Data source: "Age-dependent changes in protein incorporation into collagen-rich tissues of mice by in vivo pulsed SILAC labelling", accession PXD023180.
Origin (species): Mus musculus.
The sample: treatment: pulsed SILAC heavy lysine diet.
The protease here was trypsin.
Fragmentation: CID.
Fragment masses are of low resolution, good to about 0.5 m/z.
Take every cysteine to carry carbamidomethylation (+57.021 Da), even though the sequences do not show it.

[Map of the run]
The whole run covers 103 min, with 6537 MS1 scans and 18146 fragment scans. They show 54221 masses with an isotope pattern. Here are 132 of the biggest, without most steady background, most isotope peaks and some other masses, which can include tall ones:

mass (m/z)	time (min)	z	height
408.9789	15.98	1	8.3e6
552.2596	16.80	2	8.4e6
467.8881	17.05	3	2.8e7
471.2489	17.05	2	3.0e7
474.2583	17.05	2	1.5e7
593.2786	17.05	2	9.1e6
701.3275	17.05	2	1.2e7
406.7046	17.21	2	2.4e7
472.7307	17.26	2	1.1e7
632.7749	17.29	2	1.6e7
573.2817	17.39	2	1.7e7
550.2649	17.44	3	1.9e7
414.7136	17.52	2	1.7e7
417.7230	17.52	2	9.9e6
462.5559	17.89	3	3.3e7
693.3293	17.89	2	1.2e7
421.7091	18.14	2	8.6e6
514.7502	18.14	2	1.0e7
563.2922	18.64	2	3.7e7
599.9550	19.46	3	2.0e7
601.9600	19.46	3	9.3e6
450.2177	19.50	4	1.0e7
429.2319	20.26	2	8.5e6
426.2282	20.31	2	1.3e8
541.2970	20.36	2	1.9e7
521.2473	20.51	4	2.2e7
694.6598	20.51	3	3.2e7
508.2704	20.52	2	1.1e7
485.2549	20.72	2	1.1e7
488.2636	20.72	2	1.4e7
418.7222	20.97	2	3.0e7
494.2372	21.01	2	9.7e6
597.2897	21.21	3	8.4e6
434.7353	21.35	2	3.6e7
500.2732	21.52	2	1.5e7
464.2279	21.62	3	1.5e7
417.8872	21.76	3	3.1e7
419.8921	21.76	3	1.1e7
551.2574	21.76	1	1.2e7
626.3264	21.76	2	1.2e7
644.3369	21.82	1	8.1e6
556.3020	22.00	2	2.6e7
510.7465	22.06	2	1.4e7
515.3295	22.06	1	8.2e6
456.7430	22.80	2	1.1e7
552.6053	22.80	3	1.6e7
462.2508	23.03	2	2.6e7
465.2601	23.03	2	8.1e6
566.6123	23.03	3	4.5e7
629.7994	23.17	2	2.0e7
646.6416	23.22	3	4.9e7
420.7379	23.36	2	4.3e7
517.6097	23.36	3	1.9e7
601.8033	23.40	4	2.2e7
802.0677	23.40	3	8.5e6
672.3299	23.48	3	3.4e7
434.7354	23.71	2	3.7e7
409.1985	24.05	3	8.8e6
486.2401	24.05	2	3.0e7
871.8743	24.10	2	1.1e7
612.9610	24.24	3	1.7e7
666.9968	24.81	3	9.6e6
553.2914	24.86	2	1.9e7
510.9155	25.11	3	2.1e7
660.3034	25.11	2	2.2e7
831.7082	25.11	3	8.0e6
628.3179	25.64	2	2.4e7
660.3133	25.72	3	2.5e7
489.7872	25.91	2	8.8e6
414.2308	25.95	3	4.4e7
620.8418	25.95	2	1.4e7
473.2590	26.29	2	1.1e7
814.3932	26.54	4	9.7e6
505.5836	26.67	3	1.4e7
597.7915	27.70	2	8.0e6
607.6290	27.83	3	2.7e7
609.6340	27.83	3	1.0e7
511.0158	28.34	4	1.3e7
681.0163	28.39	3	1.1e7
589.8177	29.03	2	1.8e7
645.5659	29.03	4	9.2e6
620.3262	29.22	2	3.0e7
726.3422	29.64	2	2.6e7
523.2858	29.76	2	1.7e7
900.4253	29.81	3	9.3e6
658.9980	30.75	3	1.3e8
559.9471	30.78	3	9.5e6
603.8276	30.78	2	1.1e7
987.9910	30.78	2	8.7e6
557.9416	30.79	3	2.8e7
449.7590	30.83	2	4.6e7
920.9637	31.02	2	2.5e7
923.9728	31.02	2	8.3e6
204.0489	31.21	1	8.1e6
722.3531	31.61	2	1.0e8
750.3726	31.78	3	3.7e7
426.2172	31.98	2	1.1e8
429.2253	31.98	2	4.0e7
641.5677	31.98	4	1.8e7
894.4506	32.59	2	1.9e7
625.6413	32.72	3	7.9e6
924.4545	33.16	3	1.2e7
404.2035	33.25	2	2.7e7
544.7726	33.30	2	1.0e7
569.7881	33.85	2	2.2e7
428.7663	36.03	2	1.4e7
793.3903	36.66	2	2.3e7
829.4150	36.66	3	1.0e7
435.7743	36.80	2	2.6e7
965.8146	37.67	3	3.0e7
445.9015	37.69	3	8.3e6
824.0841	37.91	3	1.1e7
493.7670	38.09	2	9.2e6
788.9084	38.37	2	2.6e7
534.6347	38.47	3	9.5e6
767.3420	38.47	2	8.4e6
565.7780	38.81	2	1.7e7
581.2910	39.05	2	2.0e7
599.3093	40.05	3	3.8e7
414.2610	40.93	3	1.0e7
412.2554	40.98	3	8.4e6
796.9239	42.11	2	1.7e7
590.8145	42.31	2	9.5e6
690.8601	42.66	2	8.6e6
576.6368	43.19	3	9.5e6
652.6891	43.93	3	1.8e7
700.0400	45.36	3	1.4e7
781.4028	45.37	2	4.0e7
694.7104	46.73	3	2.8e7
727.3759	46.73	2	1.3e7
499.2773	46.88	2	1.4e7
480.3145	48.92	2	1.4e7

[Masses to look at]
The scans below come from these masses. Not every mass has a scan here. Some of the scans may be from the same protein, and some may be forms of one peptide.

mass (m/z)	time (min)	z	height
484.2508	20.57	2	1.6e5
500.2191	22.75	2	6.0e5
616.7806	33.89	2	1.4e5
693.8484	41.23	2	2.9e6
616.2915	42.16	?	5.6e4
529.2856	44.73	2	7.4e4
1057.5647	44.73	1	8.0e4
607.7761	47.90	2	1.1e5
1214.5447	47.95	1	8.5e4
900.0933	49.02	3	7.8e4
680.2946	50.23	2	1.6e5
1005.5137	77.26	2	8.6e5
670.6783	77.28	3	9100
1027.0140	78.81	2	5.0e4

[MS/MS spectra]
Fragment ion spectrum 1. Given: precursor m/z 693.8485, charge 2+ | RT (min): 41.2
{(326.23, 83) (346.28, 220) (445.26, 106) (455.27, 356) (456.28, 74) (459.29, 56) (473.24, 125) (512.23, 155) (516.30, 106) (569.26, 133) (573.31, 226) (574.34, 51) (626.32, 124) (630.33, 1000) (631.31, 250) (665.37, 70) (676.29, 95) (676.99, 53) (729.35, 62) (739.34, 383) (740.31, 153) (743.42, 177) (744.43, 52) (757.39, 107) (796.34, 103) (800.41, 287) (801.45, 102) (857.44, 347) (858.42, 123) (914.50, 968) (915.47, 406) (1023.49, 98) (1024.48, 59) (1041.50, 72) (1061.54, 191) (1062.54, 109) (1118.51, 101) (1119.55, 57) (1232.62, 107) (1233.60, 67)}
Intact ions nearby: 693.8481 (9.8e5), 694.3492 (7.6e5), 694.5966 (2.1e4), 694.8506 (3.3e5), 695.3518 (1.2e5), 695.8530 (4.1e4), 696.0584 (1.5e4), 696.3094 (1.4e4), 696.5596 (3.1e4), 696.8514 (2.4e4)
Labelled peaks: [(346.28, "y(4)"), (459.29, "y(5) +I"), (516.30, "y(6) +G"), (573.31, "y(7) +G"), (630.33, "y(8) +G"), (743.42, "y(9) +I"), (800.41, "y(10) +G"), (857.44, "y(11) +G"), (914.50, "y(12) +G"), (1061.54, "y(13) +F"), (1118.51, "y(14) +G"), (1232.62, "y(16) +GG"), (665.37, "y(17)(2+) +P"), (326.23, "b(5)"), (473.24, "b(6) +F"), (757.39, "b(10)"), (1041.50, "b(14)"), (455.27, "b(6)-18"), (512.23, "b(7)-18"), (569.26, "b(8)-18"), (626.32, "b(9)-18"), (739.34, "b(10)-18"), (796.34, "b(11)-18"), (1023.49, "b(14)-18"), (445.26, "a(6)"), (729.35, "a(10)"), (456.28, "b(6)-18 isotope"), (574.34, "y(7) isotope"), (631.31, "y(8) isotope"), (740.31, "b(10)-18 isotope"), (744.43, "y(9) isotope"), (801.45, "y(10) isotope"), (858.42, "y(11) isotope"), (915.47, "y(12) isotope"), (1024.48, "b(14)-18 isotope"), (1062.54, "y(13) isotope"), (1119.55, "y(14) isotope"), (1233.60, "y(16) isotope")]
Proposed peptides:
1. GPGGGFGGGIGGGIGGGR, secure, 99%
Protein: Keratin, type II cytoskeletal 1b (Krt77, Q6IFZ6) (or a close relative)

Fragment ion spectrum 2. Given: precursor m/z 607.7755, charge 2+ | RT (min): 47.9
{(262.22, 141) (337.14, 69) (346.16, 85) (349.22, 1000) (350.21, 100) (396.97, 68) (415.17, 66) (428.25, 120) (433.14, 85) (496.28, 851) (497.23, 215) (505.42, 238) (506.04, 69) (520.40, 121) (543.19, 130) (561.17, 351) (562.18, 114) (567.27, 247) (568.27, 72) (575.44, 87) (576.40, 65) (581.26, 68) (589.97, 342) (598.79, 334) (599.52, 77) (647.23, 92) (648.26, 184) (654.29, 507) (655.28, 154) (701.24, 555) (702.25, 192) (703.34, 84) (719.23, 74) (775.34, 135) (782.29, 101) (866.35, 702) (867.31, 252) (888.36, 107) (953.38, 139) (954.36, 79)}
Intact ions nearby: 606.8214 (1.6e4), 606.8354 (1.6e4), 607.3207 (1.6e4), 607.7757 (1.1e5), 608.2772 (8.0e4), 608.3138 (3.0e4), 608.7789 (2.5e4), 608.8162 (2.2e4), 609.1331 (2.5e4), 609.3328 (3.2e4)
Labelled peaks: [(262.22, "y(2) +SR"), (349.22, "y(3) +S"), (496.28, "y(4) +F"), (567.27, "y(5) +A"), (654.29, "y(6) +S"), (782.29, "y(7) +Q"), (346.16, "b(3) +(-17.03)-QFS"), (433.14, "b(4) +S"), (561.17, "b(5) +Q"), (648.26, "b(6) +S"), (719.23, "b(7) +A"), (866.35, "b(8) +F"), (953.38, "b(9) +S"), (415.17, "b(4)-18"), (543.19, "b(5)-18"), (701.24, "b(7)-18"), (598.79, "p-18(2+)"), (350.21, "y(3) isotope"), (497.23, "y(4) isotope"), (562.18, "b(5) isotope"), (568.27, "y(5) isotope"), (655.28, "y(6) isotope"), (867.31, "b(8) isotope"), (954.36, "b(9) isotope")]
Proposed peptides:
1. (-17.03)-QFSSQSAFSSR, secure, 99%
Protein: Keratin, type II cytoskeletal 1b (Krt77, Q6IFZ6) (or a close relative)

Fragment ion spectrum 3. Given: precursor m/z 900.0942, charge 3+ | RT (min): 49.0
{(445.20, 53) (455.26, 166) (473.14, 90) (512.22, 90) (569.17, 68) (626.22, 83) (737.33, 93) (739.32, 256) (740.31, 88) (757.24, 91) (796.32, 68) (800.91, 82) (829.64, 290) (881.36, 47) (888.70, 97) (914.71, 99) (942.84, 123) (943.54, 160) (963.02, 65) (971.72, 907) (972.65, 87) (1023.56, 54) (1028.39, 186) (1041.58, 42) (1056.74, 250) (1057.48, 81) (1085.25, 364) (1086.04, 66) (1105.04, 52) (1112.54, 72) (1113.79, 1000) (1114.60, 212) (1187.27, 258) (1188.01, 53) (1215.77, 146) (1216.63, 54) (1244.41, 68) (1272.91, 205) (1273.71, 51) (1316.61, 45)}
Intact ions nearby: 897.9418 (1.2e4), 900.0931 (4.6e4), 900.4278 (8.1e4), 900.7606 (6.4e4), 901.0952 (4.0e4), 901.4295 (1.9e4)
Labelled peaks: [(737.33, "y(9)"), (1112.54, "y(14)"), (1316.61, "y(16) +GF"), (800.91, "y(19)(2+) +GGR(+14.02)"), (914.71, "y(22)(2+) +GIG"), (942.84, "y(23)(2+) +G"), (971.72, "y(24)(2+) +G"), (1028.39, "y(25)(2+) +I"), (1056.74, "y(26)(2+) +G"), (1085.25, "y(27)(2+) +G"), (1113.79, "y(28)(2+) +G"), (1187.27, "y(29)(2+) +F"), (1215.77, "y(30)(2+) +G"), (1244.41, "y(31)(2+) +G"), (1272.91, "y(32)(2+) +G"), (881.36, "y(33)(3+) +P"), (473.14, "b(6)"), (757.24, "b(10)"), (1041.58, "b(14)"), (455.26, "b(6)-18"), (512.22, "b(7)-18"), (569.17, "b(8)-18"), (626.22, "b(9)-18"), (739.32, "b(10)-18"), (796.32, "b(11)-18"), (1023.56, "b(14)-18"), (445.20, "a(6)"), (829.64, "y(20)(2+) or y(31)(3+)"), (740.31, "b(10)-18 isotope")]
Proposed peptides:
1. GPGGGFGGGIGGGIGGGR(+14.02)GFGGGGFGGGYGGGGR, outside chance, 35%
Protein: Keratin, type II cytoskeletal 1b (Krt77, Q6IFZ6) (or a close relative), if the peptide is right

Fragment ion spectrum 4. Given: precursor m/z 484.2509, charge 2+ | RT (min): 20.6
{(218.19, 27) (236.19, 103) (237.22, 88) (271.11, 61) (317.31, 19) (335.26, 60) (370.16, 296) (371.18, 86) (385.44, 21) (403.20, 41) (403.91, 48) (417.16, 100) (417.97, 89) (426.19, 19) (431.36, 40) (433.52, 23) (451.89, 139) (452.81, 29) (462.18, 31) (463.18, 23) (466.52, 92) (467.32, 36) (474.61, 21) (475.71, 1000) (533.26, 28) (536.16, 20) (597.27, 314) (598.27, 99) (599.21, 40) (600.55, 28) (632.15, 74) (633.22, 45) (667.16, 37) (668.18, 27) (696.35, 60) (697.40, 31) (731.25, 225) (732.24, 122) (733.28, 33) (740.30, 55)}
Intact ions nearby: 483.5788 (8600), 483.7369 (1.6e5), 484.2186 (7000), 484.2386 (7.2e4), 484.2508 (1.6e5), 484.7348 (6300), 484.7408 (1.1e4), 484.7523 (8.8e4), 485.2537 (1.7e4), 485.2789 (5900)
Labelled peaks: no assignments
Proposed peptides: no peptide assigned

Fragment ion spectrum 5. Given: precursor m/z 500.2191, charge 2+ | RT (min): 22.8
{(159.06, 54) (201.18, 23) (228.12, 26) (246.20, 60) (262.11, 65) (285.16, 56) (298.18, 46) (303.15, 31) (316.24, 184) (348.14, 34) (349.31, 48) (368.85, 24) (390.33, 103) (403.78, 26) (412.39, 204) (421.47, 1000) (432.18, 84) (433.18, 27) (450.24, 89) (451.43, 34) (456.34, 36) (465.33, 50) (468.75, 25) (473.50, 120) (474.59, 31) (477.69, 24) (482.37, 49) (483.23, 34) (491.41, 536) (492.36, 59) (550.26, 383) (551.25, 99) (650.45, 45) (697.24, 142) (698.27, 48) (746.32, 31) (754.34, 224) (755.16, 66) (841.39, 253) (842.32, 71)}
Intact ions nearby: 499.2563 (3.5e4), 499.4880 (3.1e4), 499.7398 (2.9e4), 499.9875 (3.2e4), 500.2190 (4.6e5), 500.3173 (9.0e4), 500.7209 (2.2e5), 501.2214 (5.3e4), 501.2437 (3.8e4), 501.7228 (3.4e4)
Labelled peaks: [(262.11, "y(2) +SR"), (390.33, "y(3) +Q"), (550.26, "y(4) +C"), (697.24, "y(5) +F"), (349.31, "y(5)(2+)"), (754.34, "y(6) +G"), (841.39, "y(7) +S"), (421.47, "y(7)(2+)"), (159.06, "b(2) +SA"), (246.20, "b(3) +S"), (303.15, "b(4) +G"), (450.24, "b(5) +F"), (412.39, "y(7)-18(2+)"), (228.12, "b(3)-18"), (285.16, "b(4)-18"), (432.18, "b(5)-18"), (491.41, "p-18(2+)"), (433.18, "b(5)-18 isotope"), (451.43, "b(5) isotope"), (551.25, "y(4) isotope"), (698.27, "y(5) isotope"), (755.16, "y(6) isotope"), (842.32, "y(7) isotope")]
Proposed peptides:
1. SASGFCQSR, secure, 99%
Protein: Keratin, type II cytoskeletal 1b (Krt77, Q6IFZ6) (or a close relative)

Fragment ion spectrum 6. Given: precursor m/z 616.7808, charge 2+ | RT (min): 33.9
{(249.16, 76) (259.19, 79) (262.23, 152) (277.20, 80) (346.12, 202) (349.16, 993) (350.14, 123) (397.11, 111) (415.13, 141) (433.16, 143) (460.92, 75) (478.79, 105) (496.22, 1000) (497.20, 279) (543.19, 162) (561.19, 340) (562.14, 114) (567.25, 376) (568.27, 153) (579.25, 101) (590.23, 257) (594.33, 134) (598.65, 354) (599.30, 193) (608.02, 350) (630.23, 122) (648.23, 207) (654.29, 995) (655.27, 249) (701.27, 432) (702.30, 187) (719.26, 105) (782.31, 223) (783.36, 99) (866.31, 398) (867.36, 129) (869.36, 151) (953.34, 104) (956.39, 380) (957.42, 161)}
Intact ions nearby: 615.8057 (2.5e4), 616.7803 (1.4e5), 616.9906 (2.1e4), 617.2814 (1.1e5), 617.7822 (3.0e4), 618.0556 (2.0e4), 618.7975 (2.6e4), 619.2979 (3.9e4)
Compared with scan 2, the neutral mass is about 18.01 Da heavier. Recurring here: scan 2's y(2), y(3), y(4), y(5), y(6) and y(7). Shifted by that mass: that scan's b(5) to 579.25.
Labelled peaks: [(262.23, "y(2) +SR"), (349.16, "y(3) +S"), (496.22, "y(4) +F"), (567.25, "y(5) +A"), (654.29, "y(6) +S"), (782.31, "y(7) +Q"), (869.36, "y(8) +S"), (956.39, "y(9) +S"), (478.79, "y(9)(2+)"), (277.20, "b(2) +Q(+0.98)F"), (579.25, "b(5) +SSQ"), (259.19, "b(2)-18"), (346.12, "b(3)-18"), (433.16, "b(4)-18"), (561.19, "b(5)-18"), (648.23, "b(6)-18"), (719.26, "b(7)-18"), (866.31, "b(8)-18"), (953.34, "b(9)-18"), (249.16, "a(2)"), (608.02, "p-18(2+)"), (350.14, "y(3) isotope"), (497.20, "y(4) isotope"), (568.27, "y(5) isotope"), (655.27, "y(6) isotope"), (783.36, "y(7) isotope"), (957.42, "y(9) isotope")]
Proposed peptides:
1. Q(+0.98)FSSQSAFSSR, secure, 99%
Protein: Keratin, type II cytoskeletal 1b (Krt77, Q6IFZ6) (or a close relative)

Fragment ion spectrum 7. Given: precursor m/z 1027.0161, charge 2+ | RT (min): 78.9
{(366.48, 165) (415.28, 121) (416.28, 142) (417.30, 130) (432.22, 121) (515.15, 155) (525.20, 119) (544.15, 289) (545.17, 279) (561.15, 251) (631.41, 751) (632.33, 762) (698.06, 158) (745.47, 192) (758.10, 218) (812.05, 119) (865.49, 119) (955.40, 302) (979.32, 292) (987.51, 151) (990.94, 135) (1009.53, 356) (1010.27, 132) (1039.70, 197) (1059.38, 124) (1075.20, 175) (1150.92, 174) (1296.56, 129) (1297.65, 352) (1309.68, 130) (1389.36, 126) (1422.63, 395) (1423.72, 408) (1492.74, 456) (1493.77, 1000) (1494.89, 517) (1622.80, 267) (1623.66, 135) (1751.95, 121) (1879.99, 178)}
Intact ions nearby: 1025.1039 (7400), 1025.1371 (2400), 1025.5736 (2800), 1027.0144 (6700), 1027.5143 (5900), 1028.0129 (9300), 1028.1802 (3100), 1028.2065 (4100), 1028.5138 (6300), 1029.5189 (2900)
Labelled peaks: [(416.28, "y(3) +LQR"), (544.15, "y(4) +Q"), (631.41, "y(5) +S"), (1296.56, "y(10)"), (1492.74, "y(12) +PV"), (955.40, "y(16)(2+)"), (432.22, "b(4)"), (561.15, "b(5) +E"), (1309.68, "b(11)"), (1422.63, "b(12) +I"), (1423.72, "b(12) isotope")]
Proposed peptides:
1. (+43.01)-TSSLEPVFEEFISQLQR, probable, 90%
Protein: Keratin, type II cytoskeletal 1b (Krt77, Q6IFZ6) (or a close relative)

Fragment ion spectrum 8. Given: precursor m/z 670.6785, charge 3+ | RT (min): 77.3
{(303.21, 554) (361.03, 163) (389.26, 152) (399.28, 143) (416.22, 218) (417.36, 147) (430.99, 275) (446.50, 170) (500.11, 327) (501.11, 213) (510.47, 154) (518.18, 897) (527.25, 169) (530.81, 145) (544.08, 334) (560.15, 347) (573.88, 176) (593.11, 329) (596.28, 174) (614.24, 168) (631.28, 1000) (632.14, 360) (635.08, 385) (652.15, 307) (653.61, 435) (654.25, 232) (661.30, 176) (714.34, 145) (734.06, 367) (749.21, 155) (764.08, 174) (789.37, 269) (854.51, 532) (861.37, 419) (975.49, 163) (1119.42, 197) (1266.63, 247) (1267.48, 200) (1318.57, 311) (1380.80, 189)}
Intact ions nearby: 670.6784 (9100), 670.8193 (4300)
Against scan 7, the neutral mass is about 43.00 Da lighter. Recurring here: that scan's y(3), y(4) and y(5). Shifted by that mass: scan 7's b(4) to 389.26, b(5) to 518.18, b(11) to 1266.63.
Labelled peaks: [(303.21, "y(2) +QR"), (416.22, "y(3) +L"), (544.08, "y(4) +Q"), (631.28, "y(5) +S"), (446.50, "y(7)(2+) +FI"), (510.47, "y(8)(2+) +E"), (389.26, "b(4)"), (518.18, "b(5) +E"), (714.34, "b(7) +PV"), (861.37, "b(8) +F"), (430.99, "b(8)(2+)"), (1119.42, "b(10) +EE"), (560.15, "b(10)(2+)"), (1266.63, "b(11) +F"), (734.06, "b(13)(2+) +IS"), (854.51, "b(15)(2+) +QL"), (527.25, "y(4)-17"), (614.24, "y(5)-17"), (500.11, "b(5)-18"), (789.37, "b(14)-18(2+) or b(14)-17(2+)"), (632.14, "y(5) isotope"), (1267.48, "b(11) isotope")]
Proposed peptides:
1. TSSLEPVFEEFISQLQR, secure, 99%
Protein: Keratin, type II cytoskeletal 1b (Krt77, Q6IFZ6) (or a close relative)

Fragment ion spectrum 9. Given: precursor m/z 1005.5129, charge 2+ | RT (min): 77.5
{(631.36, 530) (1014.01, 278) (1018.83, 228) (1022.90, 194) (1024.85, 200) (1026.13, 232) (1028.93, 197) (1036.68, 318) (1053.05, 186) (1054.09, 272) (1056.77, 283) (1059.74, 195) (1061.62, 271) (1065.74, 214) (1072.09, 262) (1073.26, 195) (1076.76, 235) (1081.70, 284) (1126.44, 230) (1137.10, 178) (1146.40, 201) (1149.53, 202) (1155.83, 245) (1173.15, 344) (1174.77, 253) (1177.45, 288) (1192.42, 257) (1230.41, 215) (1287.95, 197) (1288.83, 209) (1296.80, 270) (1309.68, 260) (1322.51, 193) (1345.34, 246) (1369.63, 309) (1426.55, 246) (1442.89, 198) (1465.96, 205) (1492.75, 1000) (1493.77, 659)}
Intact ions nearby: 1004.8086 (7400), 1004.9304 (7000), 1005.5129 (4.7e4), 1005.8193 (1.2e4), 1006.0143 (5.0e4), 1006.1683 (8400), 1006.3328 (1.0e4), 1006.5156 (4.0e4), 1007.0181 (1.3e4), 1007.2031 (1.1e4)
Relative to scan 7, the neutral mass is about 43.01 Da lighter. Shared peaks include scan 7's y(5), y(10) and y(12).
Labelled peaks: [(631.36, "y(5)"), (1149.53, "y(9)"), (1296.80, "y(10) +F"), (1492.75, "y(12) +PV"), (1493.77, "y(12) isotope")]
Proposed peptides:
1. TSSLEPVFEEFISQLQR, probable, 90%
Protein: Keratin, type II cytoskeletal 1b (Krt77, Q6IFZ6) (or a close relative)

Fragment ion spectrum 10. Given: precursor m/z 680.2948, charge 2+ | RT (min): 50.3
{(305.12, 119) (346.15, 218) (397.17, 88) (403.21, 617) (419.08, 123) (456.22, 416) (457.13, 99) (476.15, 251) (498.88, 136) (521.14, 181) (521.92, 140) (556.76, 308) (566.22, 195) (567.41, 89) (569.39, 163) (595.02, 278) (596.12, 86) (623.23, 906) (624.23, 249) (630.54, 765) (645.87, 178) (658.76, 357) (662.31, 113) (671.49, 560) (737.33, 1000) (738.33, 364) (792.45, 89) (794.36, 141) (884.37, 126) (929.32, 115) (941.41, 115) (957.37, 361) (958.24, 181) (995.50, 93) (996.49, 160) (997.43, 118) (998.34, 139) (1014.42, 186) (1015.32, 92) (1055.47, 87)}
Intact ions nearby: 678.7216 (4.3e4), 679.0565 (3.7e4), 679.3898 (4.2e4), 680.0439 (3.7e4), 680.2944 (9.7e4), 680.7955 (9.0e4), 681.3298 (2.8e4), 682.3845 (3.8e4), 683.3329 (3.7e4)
Labelled peaks: [(346.15, "y(4)"), (403.21, "y(5) +G"), (566.22, "y(6) +Y"), (737.33, "y(9) +GGG"), (884.37, "y(10) +F"), (941.41, "y(11) +G"), (998.34, "y(12) +G"), (1055.47, "y(13) +G"), (556.76, "y(14)(2+) +G"), (630.54, "y(15)(2+) +F"), (305.12, "b(3) +(+43.01)-GFG"), (419.08, "b(5) +GG"), (476.15, "b(6) +G"), (794.36, "b(10)"), (957.37, "b(11) +Y"), (1014.42, "b(12) +G"), (623.23, "y(7) or b(7)"), (662.31, "b(8)-18 or y(8)-18"), (671.49, "p-18(2+)"), (567.41, "y(6) isotope"), (738.33, "y(9) isotope"), (958.24, "b(11) isotope"), (1015.32, "b(12) isotope")]
Proposed peptides:
1. (+43.01)-GFGGGGFGGGYGGGGR, probable, 90%
Protein: Keratin, type II cytoskeletal 1b (Krt77, Q6IFZ6) (or a close relative)

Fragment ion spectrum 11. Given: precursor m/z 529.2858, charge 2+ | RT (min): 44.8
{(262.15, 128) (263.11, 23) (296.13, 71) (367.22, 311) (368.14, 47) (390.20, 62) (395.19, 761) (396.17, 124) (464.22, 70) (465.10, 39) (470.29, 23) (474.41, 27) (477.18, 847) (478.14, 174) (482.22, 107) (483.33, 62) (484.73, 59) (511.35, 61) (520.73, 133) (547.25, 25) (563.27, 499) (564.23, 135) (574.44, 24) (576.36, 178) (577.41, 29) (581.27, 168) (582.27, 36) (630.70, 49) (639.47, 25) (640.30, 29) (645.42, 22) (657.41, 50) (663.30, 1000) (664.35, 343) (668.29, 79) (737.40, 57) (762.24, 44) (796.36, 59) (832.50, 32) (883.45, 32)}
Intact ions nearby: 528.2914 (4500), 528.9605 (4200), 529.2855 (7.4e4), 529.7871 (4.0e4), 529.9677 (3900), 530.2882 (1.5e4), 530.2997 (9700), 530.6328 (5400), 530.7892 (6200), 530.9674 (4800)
Labelled peaks: [(262.15, "y(2) +SR"), (390.20, "y(3) +Q"), (477.18, "y(4) +S"), (576.36, "y(5) +V"), (663.30, "y(6) +S"), (296.13, "b(3) +(-17.03)-QAL"), (395.19, "b(4) +V"), (482.22, "b(5) +S"), (581.27, "b(6) +V"), (668.29, "b(7) +S"), (796.36, "b(8) +Q"), (883.45, "b(9) +S"), (464.22, "b(5)-18"), (563.27, "b(6)-18"), (367.22, "a(4)"), (640.30, "a(7)"), (396.17, "b(4) isotope"), (478.14, "y(4) isotope"), (577.41, "y(5) isotope"), (582.27, "b(6) isotope"), (664.35, "y(6) isotope")]
Proposed peptides:
1. (-17.03)-QALVSVSQSR, secure, 99%
Protein: Keratin, type II cytoskeletal 1b (Krt77, Q6IFZ6) (or a close relative)

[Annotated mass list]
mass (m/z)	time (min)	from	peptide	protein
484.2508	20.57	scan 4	no label	-
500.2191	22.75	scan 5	SASGFCQSR	Krt77 (or a close relative)
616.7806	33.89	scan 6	Q(+0.98)FSSQSAFSSR	Krt77 (or a close relative)
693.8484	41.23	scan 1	GPGGGFGGGIGGGIGGGR	Krt77 (or a close relative)
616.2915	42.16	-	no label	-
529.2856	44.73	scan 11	(-17.03)-QALVSVSQSR	Krt77 (or a close relative)
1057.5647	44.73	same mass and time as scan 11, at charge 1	(-17.03)-QALVSVSQSR	Krt77 (or a close relative)
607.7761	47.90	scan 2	(-17.03)-QFSSQSAFSSR	Krt77 (or a close relative)
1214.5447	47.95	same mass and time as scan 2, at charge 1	(-17.03)-QFSSQSAFSSR	Krt77 (or a close relative)
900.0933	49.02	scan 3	GPGGGFGGGIGGGIGGGR(+14.02)GFGGGGFGGGYGGGGR (only a guess)	Krt77 (or a close relative), if the peptide is right
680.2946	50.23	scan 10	(+43.01)-GFGGGGFGGGYGGGGR	Krt77 (or a close relative)
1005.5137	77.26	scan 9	TSSLEPVFEEFISQLQR	Krt77 (or a close relative)
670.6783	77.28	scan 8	TSSLEPVFEEFISQLQR	Krt77 (or a close relative)
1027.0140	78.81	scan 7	(+43.01)-TSSLEPVFEEFISQLQR	Krt77 (or a close relative)

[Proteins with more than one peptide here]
- Scans 1, 2, 5, 6, 7, 8, 9, 10 and 11: 6 peptides of Keratin, type II cytoskeletal 1b (Krt77, Q6IFZ6). These scans cover residues 4-14, 32-41, 73-115 and 211-227 of its 572 residues. Scan 3 may belong here too.